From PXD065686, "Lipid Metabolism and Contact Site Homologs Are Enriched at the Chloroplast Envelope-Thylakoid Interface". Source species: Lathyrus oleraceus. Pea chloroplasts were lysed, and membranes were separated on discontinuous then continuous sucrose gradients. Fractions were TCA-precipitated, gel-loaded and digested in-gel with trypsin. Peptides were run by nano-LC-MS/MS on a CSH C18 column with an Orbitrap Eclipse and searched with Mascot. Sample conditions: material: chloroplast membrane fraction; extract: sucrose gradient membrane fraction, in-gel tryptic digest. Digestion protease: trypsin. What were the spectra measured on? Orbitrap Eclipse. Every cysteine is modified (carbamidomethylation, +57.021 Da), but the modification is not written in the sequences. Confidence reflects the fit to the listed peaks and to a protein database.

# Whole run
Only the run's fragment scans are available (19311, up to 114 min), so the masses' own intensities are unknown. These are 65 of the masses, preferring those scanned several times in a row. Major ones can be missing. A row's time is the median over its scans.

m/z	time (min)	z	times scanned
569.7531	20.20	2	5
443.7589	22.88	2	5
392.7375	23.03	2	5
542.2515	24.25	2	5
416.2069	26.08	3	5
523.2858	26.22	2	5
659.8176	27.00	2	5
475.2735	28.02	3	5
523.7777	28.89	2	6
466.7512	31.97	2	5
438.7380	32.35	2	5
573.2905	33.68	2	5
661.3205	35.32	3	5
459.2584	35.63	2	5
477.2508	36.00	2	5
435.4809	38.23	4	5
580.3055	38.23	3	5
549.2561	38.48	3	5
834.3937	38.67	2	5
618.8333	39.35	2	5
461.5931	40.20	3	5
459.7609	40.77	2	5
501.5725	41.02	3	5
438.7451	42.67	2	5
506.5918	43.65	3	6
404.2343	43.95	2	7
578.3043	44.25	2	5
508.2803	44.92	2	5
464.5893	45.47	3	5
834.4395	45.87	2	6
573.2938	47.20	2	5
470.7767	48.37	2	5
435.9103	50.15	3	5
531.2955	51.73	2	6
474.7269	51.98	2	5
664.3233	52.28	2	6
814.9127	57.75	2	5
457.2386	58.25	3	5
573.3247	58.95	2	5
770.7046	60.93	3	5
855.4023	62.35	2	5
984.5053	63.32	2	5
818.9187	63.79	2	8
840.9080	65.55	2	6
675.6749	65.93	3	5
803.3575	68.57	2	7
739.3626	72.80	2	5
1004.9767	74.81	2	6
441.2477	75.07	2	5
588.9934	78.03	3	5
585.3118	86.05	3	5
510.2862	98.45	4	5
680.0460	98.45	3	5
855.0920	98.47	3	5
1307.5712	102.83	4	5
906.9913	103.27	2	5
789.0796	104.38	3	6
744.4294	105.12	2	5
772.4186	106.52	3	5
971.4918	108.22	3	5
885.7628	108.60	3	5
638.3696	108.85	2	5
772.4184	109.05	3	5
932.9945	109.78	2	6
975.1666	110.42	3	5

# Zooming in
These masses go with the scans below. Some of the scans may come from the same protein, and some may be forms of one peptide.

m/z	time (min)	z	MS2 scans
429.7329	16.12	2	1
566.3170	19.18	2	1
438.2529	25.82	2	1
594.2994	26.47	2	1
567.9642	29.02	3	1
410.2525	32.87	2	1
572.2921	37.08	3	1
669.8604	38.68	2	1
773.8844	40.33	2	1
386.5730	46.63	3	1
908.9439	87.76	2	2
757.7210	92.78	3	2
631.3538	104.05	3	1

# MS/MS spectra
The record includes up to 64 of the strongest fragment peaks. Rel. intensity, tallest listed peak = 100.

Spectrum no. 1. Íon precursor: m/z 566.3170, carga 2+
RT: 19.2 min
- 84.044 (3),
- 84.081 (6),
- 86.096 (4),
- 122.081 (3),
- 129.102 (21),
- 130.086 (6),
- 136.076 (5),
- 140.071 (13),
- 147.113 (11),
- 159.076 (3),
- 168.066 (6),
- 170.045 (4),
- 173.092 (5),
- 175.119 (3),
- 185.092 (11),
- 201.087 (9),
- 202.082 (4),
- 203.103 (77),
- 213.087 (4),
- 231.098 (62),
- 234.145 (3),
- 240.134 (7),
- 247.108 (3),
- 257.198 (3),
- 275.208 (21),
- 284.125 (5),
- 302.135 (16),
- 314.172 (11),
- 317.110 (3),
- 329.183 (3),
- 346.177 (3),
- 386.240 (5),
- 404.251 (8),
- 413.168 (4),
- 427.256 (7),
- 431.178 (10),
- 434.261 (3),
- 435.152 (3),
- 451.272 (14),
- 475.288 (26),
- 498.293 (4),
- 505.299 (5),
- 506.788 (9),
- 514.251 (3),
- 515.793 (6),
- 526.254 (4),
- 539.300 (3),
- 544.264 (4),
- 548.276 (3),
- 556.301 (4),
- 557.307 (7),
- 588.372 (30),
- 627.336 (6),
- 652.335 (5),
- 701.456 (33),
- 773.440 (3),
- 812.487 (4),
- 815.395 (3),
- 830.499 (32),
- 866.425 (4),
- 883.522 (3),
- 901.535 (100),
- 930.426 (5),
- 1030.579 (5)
Interpretation: TEAELLAEKK
ID confidence: very high
Runners-up: none close
Source protein: Malate dehydrogenase [NADP], chloroplastic (P21528)
Fragment assignments: y1 (147.113) | y2 (275.208) | y3 (404.251) | y4 (475.288) | y5 (588.372) | y6 (701.456) | y7 (830.499) | y8 (901.535) | y8++ (451.272) | y9 (1030.579) | y9++ (515.793) | b2 (231.098) | b3 (302.135) | b4 (431.178) | b5 (544.264) | y1-H2O (129.102) | y1-NH3 (130.086) | y2-H2O (257.198) | y3-H2O (386.240) | y7-H2O (812.487) | y8-H2O (883.522) | y9-H2O++ (506.788) | b2-H2O (213.087) | b3-H2O (284.125) | b4-H2O (413.168) | b5-H2O (526.254) | a2 (203.103) | p-H2O++ (557.307) | internal EA-CO (173.092) | internal EA (201.087) | internal AEL (314.172) | internal AEK (329.183) | internal AELL (427.256) | imm. E-H2O (84.044) | imm. K-NH3 (84.081) | imm. L/I (86.096)
Likely interfering peptide: SNDYM[Oxidation]ASLSK (2+), giving b2 (202.082) | y2 (234.145) | b3 (317.110) | y4 (434.261) | y5 (505.299) | y6 (652.335) | y7 (815.395) | y8 (930.426)

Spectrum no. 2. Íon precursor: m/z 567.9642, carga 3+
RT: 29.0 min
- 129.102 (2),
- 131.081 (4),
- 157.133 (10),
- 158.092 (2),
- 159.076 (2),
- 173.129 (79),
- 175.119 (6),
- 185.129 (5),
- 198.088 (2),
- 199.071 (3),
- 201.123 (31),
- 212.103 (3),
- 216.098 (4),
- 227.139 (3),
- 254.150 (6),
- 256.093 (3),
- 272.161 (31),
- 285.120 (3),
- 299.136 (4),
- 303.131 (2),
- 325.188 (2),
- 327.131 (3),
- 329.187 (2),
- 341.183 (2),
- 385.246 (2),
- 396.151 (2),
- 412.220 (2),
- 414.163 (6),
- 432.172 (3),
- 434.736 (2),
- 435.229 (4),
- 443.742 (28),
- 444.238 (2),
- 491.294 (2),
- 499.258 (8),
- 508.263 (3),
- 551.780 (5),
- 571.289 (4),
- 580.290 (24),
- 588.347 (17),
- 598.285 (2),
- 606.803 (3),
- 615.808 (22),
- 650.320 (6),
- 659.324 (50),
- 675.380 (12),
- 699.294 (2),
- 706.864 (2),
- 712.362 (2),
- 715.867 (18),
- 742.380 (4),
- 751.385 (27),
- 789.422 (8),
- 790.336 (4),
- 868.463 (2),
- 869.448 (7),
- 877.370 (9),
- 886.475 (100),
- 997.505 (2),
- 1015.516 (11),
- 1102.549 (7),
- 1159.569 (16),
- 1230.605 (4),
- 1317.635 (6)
Interpretation: SLALSAGSEPNSPTSKR
ID confidence: very high
Runners-up: none close
Source protein: Cytochrome P450-dit2 (KIW84_015703, A0A9D5H125)
Fragment assignments: y1 (175.119) | y4 (491.294) | y5 (588.347) | y6 (675.380) | y7 (789.422) | y8 (886.475) | y8++ (443.742) | y9 (1015.516) | y9++ (508.263) | y10 (1102.549) | y10++ (551.780) | y11 (1159.569) | y11++ (580.290) | y12 (1230.605) | y12++ (615.808) | y13 (1317.635) | y13++ (659.324) | y14++ (715.867) | y15++ (751.385) | b2 (201.123) | b3 (272.161) | b4 (385.246) | y1-NH3 (158.092) | y6-H2O++ (329.187) | y8-H2O (868.463) | y8-NH3 (869.448) | y8-H2O++ (434.736) | y8-NH3++ (435.229) | y9-H2O (997.505) | y9-H2O++ (499.258) | y11-H2O++ (571.289) | y12-H2O++ (606.803) | y13-H2O++ (650.320) | y14-H2O++ (706.864) | y15-H2O++ (742.380) | b3-H2O (254.150) | a2 (173.129) | internal SA-CO (131.081) | internal LA-CO (157.133) | internal SA (159.076) | internal LA (185.129) | internal SAG-H2O (198.088) | internal PN (212.103) | internal SAG (216.098) | internal PNS (299.136) | internal SAGS (303.131)

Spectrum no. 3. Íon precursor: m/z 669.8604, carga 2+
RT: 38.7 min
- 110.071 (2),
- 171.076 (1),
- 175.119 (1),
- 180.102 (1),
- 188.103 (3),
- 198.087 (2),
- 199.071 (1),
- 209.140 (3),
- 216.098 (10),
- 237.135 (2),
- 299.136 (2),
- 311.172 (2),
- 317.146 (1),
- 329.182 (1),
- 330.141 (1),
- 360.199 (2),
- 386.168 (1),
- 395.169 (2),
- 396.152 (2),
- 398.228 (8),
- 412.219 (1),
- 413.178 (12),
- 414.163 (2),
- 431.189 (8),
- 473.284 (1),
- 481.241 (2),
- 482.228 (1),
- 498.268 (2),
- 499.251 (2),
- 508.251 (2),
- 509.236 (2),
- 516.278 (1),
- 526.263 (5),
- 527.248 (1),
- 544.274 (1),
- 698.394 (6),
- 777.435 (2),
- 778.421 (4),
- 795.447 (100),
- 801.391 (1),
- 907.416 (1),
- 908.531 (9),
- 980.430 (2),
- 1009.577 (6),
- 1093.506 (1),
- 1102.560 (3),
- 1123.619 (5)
Interpretation: NTNTLPPQLGQR
ID confidence: very high
Runners-up: none close
Source protein: Transmembrane protein (KIW84_053393, A0A9D4WT45)
Fragment assignments: y1 (175.119) | y3 (360.199) | y4 (473.284) | y6 (698.394) | y7 (795.447) | y7++ (398.228) | y8 (908.531) | y9 (1009.577) | y10 (1123.619) | b2 (216.098) | b3 (330.141) | b4 (431.189) | b5 (544.274) | y7-NH3 (778.421) | b2-H2O (198.087) | b2-NH3 (199.071) | b4-H2O (413.178) | b4-NH3 (414.163) | b5-H2O (526.263) | b5-NH3 (527.248) | a2 (188.103) | a5 (516.278) | internal TNT-H2O (299.136) | internal NTL-H2O (311.172) | internal TNT (317.146) | internal NTL (329.182)

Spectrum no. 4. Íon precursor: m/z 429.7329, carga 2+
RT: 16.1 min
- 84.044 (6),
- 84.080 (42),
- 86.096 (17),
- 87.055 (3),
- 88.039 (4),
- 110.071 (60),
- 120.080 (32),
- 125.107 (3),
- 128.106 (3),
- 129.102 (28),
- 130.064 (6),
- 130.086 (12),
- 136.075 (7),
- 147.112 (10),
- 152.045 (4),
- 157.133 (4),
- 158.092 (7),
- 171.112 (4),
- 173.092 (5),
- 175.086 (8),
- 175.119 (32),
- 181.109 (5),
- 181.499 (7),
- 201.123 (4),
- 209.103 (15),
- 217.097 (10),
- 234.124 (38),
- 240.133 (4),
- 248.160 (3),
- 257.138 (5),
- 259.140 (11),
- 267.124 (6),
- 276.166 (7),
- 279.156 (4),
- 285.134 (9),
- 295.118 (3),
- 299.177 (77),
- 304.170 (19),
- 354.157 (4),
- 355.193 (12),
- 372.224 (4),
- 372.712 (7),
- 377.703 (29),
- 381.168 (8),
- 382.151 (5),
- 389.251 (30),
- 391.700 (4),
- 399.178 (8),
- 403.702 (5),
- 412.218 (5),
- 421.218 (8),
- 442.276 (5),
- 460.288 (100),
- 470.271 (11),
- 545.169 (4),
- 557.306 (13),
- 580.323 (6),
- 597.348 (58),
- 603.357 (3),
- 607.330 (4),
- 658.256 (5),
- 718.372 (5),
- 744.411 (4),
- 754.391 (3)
Interpretation: NFHALTR
ID confidence: very high
Runners-up: none close
Source protein: Malate dehydrogenase [NADP], chloroplastic (P21528)
Fragment assignments: y1 (175.119) | y2 (276.166) | y3 (389.251) | y4 (460.288) | y5 (597.348) | y5++ (299.177) | y6 (744.411) | y6++ (372.712) | b3 (399.178) | y1-NH3 (158.092) | y2-NH3 (259.140) | y3-NH3 (372.224) | y4-H2O (442.276) | y5-NH3 (580.323) | b3-H2O (381.168) | b3-NH3 (382.151) | a1 (87.055) | a2 (234.124) | p-NH3++ (421.218) | internal HA-CO (181.109) | internal HA (209.103) | internal FH-CO (257.138) | internal FH (285.134) | imm. L/I (86.096) | imm. H (110.071) | imm. F (120.080)

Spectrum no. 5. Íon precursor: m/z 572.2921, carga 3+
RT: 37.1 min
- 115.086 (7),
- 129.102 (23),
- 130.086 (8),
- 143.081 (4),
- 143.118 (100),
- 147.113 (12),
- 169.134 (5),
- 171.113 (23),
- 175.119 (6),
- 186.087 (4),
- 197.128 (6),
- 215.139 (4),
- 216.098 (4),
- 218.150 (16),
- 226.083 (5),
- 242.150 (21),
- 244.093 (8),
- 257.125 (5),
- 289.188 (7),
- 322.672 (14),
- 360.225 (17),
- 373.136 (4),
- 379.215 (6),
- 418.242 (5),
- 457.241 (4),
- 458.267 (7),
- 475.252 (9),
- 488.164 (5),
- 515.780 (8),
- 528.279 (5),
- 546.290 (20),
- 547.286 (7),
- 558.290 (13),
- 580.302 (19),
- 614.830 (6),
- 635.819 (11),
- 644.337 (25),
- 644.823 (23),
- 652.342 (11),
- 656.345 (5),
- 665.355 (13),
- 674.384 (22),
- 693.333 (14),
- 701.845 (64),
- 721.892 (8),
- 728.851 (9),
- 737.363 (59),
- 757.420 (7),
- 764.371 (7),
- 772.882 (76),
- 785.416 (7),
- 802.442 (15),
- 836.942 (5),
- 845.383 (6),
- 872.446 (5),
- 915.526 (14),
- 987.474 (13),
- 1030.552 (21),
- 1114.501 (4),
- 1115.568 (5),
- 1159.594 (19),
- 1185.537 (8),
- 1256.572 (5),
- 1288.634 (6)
Interpretation: GLAANEEDLQKADAAAK
ID confidence: very high
Runners-up: none close
Source protein: Plastid-lipid-associated protein 6 (KIW84_063637, A0A9D5A532)
Fragment assignments: y1 (147.113) | y2 (218.150) | y3 (289.188) | y4 (360.225) | y5 (475.252) | y6 (546.290) | y7 (674.384) | y8 (802.442) | y9 (915.526) | y9++ (458.267) | y10 (1030.552) | y10++ (515.780) | y11 (1159.594) | y11++ (580.302) | y12 (1288.634) | y12++ (644.823) | y13++ (701.845) | y14++ (737.363) | y15++ (772.882) | b2 (171.113) | b3 (242.150) | y1-H2O (129.102) | y1-NH3 (130.086) | y5-H2O (457.241) | y6-H2O (528.279) | y8-NH3 (785.416) | y12-H2O++ (635.819) | y13-NH3++ (693.333) | y14-NH3++ (728.851) | y15-NH3++ (764.371) | a2 (143.118) | internal AA-CO (115.086) | internal AA (143.081) | internal AN (186.087) | internal NE-CO (216.098) | internal NE-H2O (226.083) | internal NE (244.093) | internal AAN (257.125) | internal NEE (373.136) | internal NEED (488.164)
Likely interfering peptide: M[Oxidation]GKPGQTEITLKDDLPEKDR (4+), giving y1 (175.119) | y3 (418.242) | y4 (547.286) | y5 (644.337) | y6 (757.420) | b8 (845.383) | y7 (872.446) | y8 (987.474) | y9 (1115.568)

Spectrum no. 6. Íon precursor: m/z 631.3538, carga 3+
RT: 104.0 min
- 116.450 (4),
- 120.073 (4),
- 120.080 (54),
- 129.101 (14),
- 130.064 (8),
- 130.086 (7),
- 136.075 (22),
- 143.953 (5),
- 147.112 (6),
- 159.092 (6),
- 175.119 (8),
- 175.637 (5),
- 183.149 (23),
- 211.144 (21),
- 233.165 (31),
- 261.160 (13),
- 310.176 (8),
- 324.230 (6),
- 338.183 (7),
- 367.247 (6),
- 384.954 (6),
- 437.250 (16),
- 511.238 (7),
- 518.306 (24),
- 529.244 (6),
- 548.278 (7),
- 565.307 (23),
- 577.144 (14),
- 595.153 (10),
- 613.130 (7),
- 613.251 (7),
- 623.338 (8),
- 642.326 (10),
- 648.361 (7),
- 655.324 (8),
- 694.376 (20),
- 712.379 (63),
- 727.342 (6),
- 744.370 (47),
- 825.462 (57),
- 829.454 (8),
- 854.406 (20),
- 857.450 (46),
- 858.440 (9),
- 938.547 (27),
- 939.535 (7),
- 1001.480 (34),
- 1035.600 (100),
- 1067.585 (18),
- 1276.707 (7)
Interpretation: KSPSWSAIPLLFQVYR
ID confidence: very high
Runners-up: none close
Source protein: Transmembrane protein (KIW84_053393, A0A9D4WT45)
Fragment assignments: y1 (175.119) | y2 (338.183) | y3 (437.250) | y4 (565.307) | y5 (712.379) | y6 (825.462) | y7 (938.547) | y8 (1035.600) | y8++ (518.306) | b7 (744.370) | b8 (857.450) | b10 (1067.585) | y4-NH3 (548.278) | b6-H2O (655.324) | b7-NH3 (727.342) | a8 (829.454) | internal IP-CO (183.149) | internal IP (211.144) | internal LF-CO (233.165) | internal LF (261.160) | internal IPL (324.230) | internal PSWSA (529.244) | internal PSWSAI (642.326) | imm. F (120.080) | imm. Y (136.075) | imm. W (159.092)

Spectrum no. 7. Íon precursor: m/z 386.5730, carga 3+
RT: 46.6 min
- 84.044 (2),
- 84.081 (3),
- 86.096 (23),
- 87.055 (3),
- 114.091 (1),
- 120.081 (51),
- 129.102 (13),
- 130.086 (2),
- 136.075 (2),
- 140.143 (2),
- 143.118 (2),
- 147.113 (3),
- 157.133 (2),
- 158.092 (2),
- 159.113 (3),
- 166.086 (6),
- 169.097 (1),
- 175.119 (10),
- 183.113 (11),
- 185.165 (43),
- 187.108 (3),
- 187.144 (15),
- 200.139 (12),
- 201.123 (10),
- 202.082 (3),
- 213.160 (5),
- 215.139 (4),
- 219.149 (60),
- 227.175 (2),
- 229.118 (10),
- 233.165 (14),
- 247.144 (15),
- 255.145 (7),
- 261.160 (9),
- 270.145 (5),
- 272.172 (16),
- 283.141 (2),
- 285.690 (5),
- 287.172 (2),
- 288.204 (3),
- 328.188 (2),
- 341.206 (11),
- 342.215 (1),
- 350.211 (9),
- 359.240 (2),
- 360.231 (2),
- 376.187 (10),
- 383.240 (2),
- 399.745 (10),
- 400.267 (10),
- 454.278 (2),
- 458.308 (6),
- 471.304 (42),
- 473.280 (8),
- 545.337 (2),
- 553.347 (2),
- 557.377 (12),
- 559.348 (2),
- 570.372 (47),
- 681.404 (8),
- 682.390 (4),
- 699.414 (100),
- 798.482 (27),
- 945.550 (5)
Interpretation: VIFVEVAKPR
ID confidence: very high
Runners-up: none close
Source protein: RRM domain-containing protein (KIW84_013438, A0A9D5BK45)
Fragment assignments: y1 (175.119) | y2 (272.172) | y3 (400.267) | y4 (471.304) | y5 (570.372) | y5++ (285.690) | y6 (699.414) | y6++ (350.211) | y7 (798.482) | y7++ (399.745) | y8 (945.550) | y8++ (473.280) | b2 (213.160) | b3 (360.231) | y1-NH3 (158.092) | y2-NH3 (255.145) | y3-NH3 (383.240) | y4-NH3 (454.278) | y5-NH3 (553.347) | y6-H2O (681.404) | y6-NH3 (682.390) | y6-H2O++ (341.206) | b3-H2O (342.215) | a2 (185.165) | internal AK (200.139) | internal VE-CO (201.123) | internal FV-CO (219.149) | internal VE (229.118) | internal IF-CO (233.165) | internal FV (247.144) | internal IF (261.160) | internal VEV (328.188) | internal FVE (376.187) | imm. E-H2O (84.044) | imm. K-NH3 (84.081) | imm. L/I (86.096) | imm. F (120.081)

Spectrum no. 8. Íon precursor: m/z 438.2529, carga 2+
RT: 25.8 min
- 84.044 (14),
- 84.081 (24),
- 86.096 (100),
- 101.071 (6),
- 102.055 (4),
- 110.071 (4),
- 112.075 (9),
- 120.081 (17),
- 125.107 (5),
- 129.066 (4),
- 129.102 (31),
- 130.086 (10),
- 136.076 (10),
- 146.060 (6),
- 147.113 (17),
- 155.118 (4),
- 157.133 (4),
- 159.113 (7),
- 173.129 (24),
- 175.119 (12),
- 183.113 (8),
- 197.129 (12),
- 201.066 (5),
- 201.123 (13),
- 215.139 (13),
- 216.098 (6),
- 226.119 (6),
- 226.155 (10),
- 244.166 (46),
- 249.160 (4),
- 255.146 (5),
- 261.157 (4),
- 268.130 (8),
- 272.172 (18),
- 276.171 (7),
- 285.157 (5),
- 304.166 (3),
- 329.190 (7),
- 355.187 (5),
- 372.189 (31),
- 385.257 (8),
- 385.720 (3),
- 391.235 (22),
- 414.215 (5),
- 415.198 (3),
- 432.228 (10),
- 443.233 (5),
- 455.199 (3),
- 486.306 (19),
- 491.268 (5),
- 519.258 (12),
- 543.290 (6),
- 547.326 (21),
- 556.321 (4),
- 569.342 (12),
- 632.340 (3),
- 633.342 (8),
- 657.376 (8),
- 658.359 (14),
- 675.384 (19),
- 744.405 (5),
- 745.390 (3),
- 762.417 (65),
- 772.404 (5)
Interpretation: ISGNLFPK
ID confidence: very high
Runners-up: none close
Source protein: Nudix hydrolase domain-containing protein (KIW84_070020, A0A9D4ZT31)
Fragment assignments: y1 (147.113) | y2 (244.166) | y3 (391.235) | y6 (675.384) | y7 (762.417) | b2 (201.123) | b4 (372.189) | b6 (632.340) | y1-H2O (129.102) | y1-NH3 (130.086) | y2-H2O (226.155) | y4-H2O (486.306) | y6-NH3 (658.359) | y7-H2O (744.405) | y7-NH3 (745.390) | b2-H2O (183.113) | a2 (173.129) | internal GNL (285.157) | internal GNLF (432.228) | imm. K-NH3 (84.081) | imm. L/I (86.096) | imm. F (120.081)

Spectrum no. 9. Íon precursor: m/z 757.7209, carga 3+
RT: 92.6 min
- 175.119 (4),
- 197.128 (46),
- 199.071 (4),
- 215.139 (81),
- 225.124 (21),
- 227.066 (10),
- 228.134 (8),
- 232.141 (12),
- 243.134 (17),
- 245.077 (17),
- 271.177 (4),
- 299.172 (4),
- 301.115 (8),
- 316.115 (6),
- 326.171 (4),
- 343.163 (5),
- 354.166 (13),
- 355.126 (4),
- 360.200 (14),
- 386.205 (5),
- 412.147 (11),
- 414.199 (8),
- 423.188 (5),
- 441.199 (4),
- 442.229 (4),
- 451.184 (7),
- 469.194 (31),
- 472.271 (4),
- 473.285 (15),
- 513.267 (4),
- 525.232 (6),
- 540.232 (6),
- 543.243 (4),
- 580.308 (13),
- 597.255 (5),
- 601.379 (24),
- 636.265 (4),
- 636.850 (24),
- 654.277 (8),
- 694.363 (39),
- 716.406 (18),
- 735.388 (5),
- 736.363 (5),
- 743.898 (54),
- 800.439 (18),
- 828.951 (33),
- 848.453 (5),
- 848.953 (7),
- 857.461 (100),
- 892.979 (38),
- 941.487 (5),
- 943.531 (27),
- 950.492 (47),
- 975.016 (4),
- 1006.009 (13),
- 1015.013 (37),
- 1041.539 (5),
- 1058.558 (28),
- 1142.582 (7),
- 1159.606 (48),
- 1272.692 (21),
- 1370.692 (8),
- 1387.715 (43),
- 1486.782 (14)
Interpretation: ELEDAGGLVDLTDNLDKLQGR
ID confidence: very high
Runners-up: none close
Source protein: Plastid-lipid-associated protein 6 (KIW84_063637, A0A9D5A532)
Fragment assignments: y1 (175.119) | y2 (232.141) | y3 (360.200) | y4 (473.285) | y5 (601.379) | y6 (716.406) | y8 (943.531) | y8++ (472.271) | y9 (1058.558) | y10 (1159.606) | y10++ (580.308) | y11 (1272.692) | y11++ (636.850) | y12 (1387.715) | y12++ (694.363) | y13 (1486.782) | y13++ (743.898) | y14++ (800.439) | y15++ (828.951) | y16++ (857.461) | y17++ (892.979) | y18++ (950.492) | y19++ (1015.013) | b2 (243.134) | y9-NH3 (1041.539) | y10-NH3 (1142.582) | y12-NH3 (1370.692) | y13-NH3++ (735.388) | y16-H2O++ (848.453) | y16-NH3++ (848.953) | y18-H2O++ (941.487) | y19-H2O++ (1006.009) | b2-H2O (225.124) | b3-H2O (354.166) | b4-H2O (469.194) | b5-H2O (540.232) | b6-H2O (597.255) | b7-H2O (654.277) | a2 (215.139) | internal ED-H2O (227.066) | internal NL (228.134) | internal ED (245.077) | internal LQG (299.172) | internal DAGG (301.115) | internal EDA (316.115) | internal DNL (343.163)

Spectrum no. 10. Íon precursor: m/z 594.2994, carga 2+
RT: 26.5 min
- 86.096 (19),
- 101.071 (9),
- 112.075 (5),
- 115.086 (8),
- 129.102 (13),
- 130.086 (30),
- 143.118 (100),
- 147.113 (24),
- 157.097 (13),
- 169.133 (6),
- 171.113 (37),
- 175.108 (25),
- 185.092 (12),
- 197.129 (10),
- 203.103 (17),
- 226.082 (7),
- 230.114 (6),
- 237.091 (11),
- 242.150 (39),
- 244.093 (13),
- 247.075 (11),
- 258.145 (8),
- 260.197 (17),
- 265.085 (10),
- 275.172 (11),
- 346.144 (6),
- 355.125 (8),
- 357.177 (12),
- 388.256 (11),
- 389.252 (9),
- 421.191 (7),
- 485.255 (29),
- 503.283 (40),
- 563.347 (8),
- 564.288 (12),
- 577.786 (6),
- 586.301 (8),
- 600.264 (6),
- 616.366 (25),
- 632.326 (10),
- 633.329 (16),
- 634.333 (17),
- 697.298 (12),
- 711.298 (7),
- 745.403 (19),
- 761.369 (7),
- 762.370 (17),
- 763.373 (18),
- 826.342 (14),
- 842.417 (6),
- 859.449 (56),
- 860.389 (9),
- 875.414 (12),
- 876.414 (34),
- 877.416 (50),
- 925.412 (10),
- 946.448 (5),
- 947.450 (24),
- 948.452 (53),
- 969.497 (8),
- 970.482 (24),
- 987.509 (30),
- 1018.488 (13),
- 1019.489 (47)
Compared with scan 5, this peptide measures about 527.27 Da lighter. Shared peaks include that scan's b2, b3 and y1. Moved by the same mass: that scan's y8 to 275.172 (y2 here), y9 to 388.256 (y3 here), y10 to 503.283 (y4 here), y11 to 632.326 (y5 here), y12 to 761.369 (y6 here).
Interpretation: GLAANEEDLQK
ID confidence: very high
Runners-up: none close
Source protein: Plastid-lipid-associated protein 6 (KIW84_063637, A0A9D5A532)
Fragment assignments: y1 (147.113) | y2 (275.172) | y3 (388.256) | y4 (503.283) | y5 (632.326) | y6 (761.369) | y7 (875.414) | y8 (946.448) | b2 (171.113) | b3 (242.150) | y1-H2O (129.102) | y1-NH3 (130.086) | y2-NH3 (258.145) | a2 (143.118) | internal DLQ (357.177) | imm. L/I (86.096) | imm. Q (101.071)

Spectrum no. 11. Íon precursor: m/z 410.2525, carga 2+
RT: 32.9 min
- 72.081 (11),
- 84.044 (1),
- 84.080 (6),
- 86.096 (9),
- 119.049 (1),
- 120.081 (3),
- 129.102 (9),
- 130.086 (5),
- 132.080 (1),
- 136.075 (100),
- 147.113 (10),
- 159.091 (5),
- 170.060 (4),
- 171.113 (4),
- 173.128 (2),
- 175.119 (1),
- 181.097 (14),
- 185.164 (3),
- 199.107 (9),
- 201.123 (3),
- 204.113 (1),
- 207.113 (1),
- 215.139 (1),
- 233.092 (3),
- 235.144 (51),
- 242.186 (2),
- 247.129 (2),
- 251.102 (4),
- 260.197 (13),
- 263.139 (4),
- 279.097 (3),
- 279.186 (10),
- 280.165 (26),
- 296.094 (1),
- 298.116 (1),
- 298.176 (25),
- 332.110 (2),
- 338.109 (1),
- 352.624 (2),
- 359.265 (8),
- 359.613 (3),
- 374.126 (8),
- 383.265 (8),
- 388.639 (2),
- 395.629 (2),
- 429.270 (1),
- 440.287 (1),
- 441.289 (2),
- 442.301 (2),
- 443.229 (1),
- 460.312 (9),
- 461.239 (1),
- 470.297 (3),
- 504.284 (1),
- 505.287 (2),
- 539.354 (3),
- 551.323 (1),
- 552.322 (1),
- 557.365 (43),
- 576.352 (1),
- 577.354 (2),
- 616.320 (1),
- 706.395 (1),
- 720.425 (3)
Interpretation: VYPTVIK
ID confidence: very high
Runners-up: none close
Source protein: Variant 2 (KIW84_060030, A0A9D5A259)
Fragment assignments: y1 (147.113) | y2 (260.197) | y3 (359.265) | y4 (460.312) | y5 (557.365) | y5++ (279.186) | y6 (720.425) | b2 (263.139) | b4 (461.239) | y1-H2O (129.102) | y1-NH3 (130.086) | y2-H2O (242.186) | y4-H2O (442.301) | y5-H2O (539.354) | b4-H2O (443.229) | a2 (235.144) | internal PT-CO (171.113) | internal TV-CO (173.128) | internal PT-H2O (181.097) | internal PT (199.107) | internal TV (201.123) | internal PTV-H2O (280.165) | internal PTV (298.176) | imm. V (72.081) | imm. K-NH3 (84.080) | imm. L/I (86.096) | imm. Y (136.075)

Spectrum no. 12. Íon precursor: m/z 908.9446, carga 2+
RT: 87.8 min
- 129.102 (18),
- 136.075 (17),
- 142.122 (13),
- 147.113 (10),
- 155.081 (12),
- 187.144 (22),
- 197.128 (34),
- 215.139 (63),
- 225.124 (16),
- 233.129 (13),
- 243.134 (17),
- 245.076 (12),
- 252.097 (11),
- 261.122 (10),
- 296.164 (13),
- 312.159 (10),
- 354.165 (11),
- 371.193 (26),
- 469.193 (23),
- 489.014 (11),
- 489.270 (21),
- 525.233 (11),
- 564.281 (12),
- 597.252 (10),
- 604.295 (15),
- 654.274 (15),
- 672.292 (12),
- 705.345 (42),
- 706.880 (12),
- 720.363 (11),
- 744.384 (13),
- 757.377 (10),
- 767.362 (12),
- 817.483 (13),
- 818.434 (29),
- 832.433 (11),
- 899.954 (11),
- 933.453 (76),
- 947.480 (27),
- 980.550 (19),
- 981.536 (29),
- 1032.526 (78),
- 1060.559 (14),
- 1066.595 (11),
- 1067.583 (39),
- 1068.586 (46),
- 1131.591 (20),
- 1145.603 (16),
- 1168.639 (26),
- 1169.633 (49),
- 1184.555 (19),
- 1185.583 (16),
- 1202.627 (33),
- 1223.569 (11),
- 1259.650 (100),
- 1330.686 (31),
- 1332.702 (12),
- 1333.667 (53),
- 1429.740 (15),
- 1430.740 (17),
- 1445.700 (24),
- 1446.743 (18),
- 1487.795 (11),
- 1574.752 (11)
Against scan 9, this peptide measures about 454.27 Da lighter. Recurring here: scan 9's b2. Moved by the same mass: scan 9's y5 to 147.113 (y1 here), y8 to 489.270 (y4 here), y9 to 604.295 (y5 here), y10 to 705.345 (y6 here), y11 to 818.434 (y7 here).
Interpretation: ELEDAGGLVDLTDNLDK
ID confidence: very high
Runners-up: none close
Source protein: Plastid-lipid-associated protein 6 (KIW84_063637, A0A9D5A532)
Fragment assignments: y1 (147.113) | y4 (489.270) | y5 (604.295) | y6 (705.345) | y7 (818.434) | y8 (933.453) | y9 (1032.526) | y10 (1145.603) | y11 (1202.627) | y12 (1259.650) | y13 (1330.686) | y14 (1445.700) | y15 (1574.752) | b2 (243.134) | b7 (672.292) | y1-H2O (129.102) | y11-NH3 (1185.583) | b2-H2O (225.124) | b3-H2O (354.165) | b4-H2O (469.193) | b6-H2O (597.252) | b7-H2O (654.274) | b8-H2O (767.362) | a2 (215.139) | p-H2O++ (899.954) | internal ED (245.076)

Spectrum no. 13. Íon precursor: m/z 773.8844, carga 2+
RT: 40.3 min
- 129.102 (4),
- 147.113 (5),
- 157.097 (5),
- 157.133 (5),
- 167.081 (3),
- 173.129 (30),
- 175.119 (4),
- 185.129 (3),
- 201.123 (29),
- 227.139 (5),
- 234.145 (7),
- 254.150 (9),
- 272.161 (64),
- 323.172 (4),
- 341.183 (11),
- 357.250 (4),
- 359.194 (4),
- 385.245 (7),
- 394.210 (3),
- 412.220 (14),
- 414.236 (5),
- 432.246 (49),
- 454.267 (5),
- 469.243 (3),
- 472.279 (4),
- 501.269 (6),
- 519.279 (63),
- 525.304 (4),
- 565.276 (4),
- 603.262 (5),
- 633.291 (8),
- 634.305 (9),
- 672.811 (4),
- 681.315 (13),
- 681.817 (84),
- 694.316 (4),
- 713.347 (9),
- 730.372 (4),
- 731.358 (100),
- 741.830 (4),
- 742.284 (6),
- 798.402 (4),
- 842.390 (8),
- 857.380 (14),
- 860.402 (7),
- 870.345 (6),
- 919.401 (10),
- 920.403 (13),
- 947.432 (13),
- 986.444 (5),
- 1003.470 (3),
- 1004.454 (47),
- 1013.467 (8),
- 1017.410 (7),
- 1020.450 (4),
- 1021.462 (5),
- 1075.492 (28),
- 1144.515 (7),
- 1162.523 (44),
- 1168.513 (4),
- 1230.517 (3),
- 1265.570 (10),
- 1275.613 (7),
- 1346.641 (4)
Relative to scan 2, this peptide measures about 155.12 Da lighter. The peaks in common include scan 2's b2, b3 and b4. Moved by the same mass: scan 2's y7 to 634.305 (y6 here), y8 to 731.358 (y7 here), y9 to 860.402 (y8 here), y10 to 947.432 (y9 here), y11 to 1004.454 (y10 here).
Interpretation: SLALSAGSEPN[Deamidated]SPTSK
ID confidence: very high
Runners-up: none close
Source protein: Cytochrome P450-dit2 (KIW84_015703, A0A9D5H125)
Fragment assignments: y1 (147.113) | y2 (234.145) | y4 (432.246) | y5 (519.279) | y6 (634.305) | y7 (731.358) | y8 (860.402) | y9 (947.432) | y10 (1004.454) | y11 (1075.492) | y12 (1162.523) | y13 (1275.613) | y14 (1346.641) | y15++ (730.372) | b2 (201.123) | b3 (272.161) | b4 (385.245) | b5 (472.279) | y1-H2O (129.102) | y4-H2O (414.236) | y5-H2O (501.269) | y7-H2O (713.347) | y8-H2O (842.390) | y10-H2O (986.444) | y12-H2O (1144.515) | b3-H2O (254.150) | b5-H2O (454.267) | b6-H2O (525.304) | b9-H2O (798.402) | a2 (173.129) | a4 (357.250) | internal LA-CO (157.133) | internal LA (185.129)

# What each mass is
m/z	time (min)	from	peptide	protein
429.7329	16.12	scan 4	NFHALTR	Malate dehydrogenase [NADP], chloroplastic (P21528)
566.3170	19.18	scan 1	TEAELLAEKK	Malate dehydrogenase [NADP], chloroplastic (P21528)
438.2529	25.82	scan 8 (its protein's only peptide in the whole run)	ISGNLFPK	Nudix hydrolase domain-containing protein (A0A9D4ZT31) (rests on one peptide)
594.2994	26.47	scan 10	GLAANEEDLQK	Plastid-lipid-associated protein 6 (A0A9D5A532)
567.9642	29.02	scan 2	SLALSAGSEPNSPTSKR	Cytochrome P450-dit2 (A0A9D5H125)
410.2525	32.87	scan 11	VYPTVIK	Variant 2 (A0A9D5A259)
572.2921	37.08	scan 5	GLAANEEDLQKADAAAK	Plastid-lipid-associated protein 6 (A0A9D5A532)
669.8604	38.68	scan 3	NTNTLPPQLGQR	Transmembrane protein (A0A9D4WT45)
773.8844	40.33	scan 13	SLALSAGSEPN[Deamidated]SPTSK	Cytochrome P450-dit2 (A0A9D5H125)
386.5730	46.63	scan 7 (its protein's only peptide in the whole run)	VIFVEVAKPR	RRM domain-containing protein (A0A9D5BK45) (rests on one peptide)
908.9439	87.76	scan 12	ELEDAGGLVDLTDNLDK	Plastid-lipid-associated protein 6 (A0A9D5A532)
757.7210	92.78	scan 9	ELEDAGGLVDLTDNLDKLQGR	Plastid-lipid-associated protein 6 (A0A9D5A532)
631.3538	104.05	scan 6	KSPSWSAIPLLFQVYR	Transmembrane protein (A0A9D4WT45)

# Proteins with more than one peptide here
- Scans 1 and 4: 2 peptides of Malate dehydrogenase [NADP], chloroplastic (P21528). These scans cover residues 245-251 and 407-416 of its 441 residues.
- Scans 2 and 13: 2 peptides of Cytochrome P450-dit2 (KIW84_015703, A0A9D5H125). These scans cover residues 243-259 of its 562 residues.
- Scans 3 and 6: 2 peptides of Transmembrane protein (KIW84_053393, A0A9D4WT45). These scans cover residues 233-244 and 298-313 of its 381 residues.
- Scans 5, 9, 10 and 12: 4 peptides of Plastid-lipid-associated protein 6 (KIW84_063637, A0A9D5A532). These scans cover residues 89-126 of its 272 residues.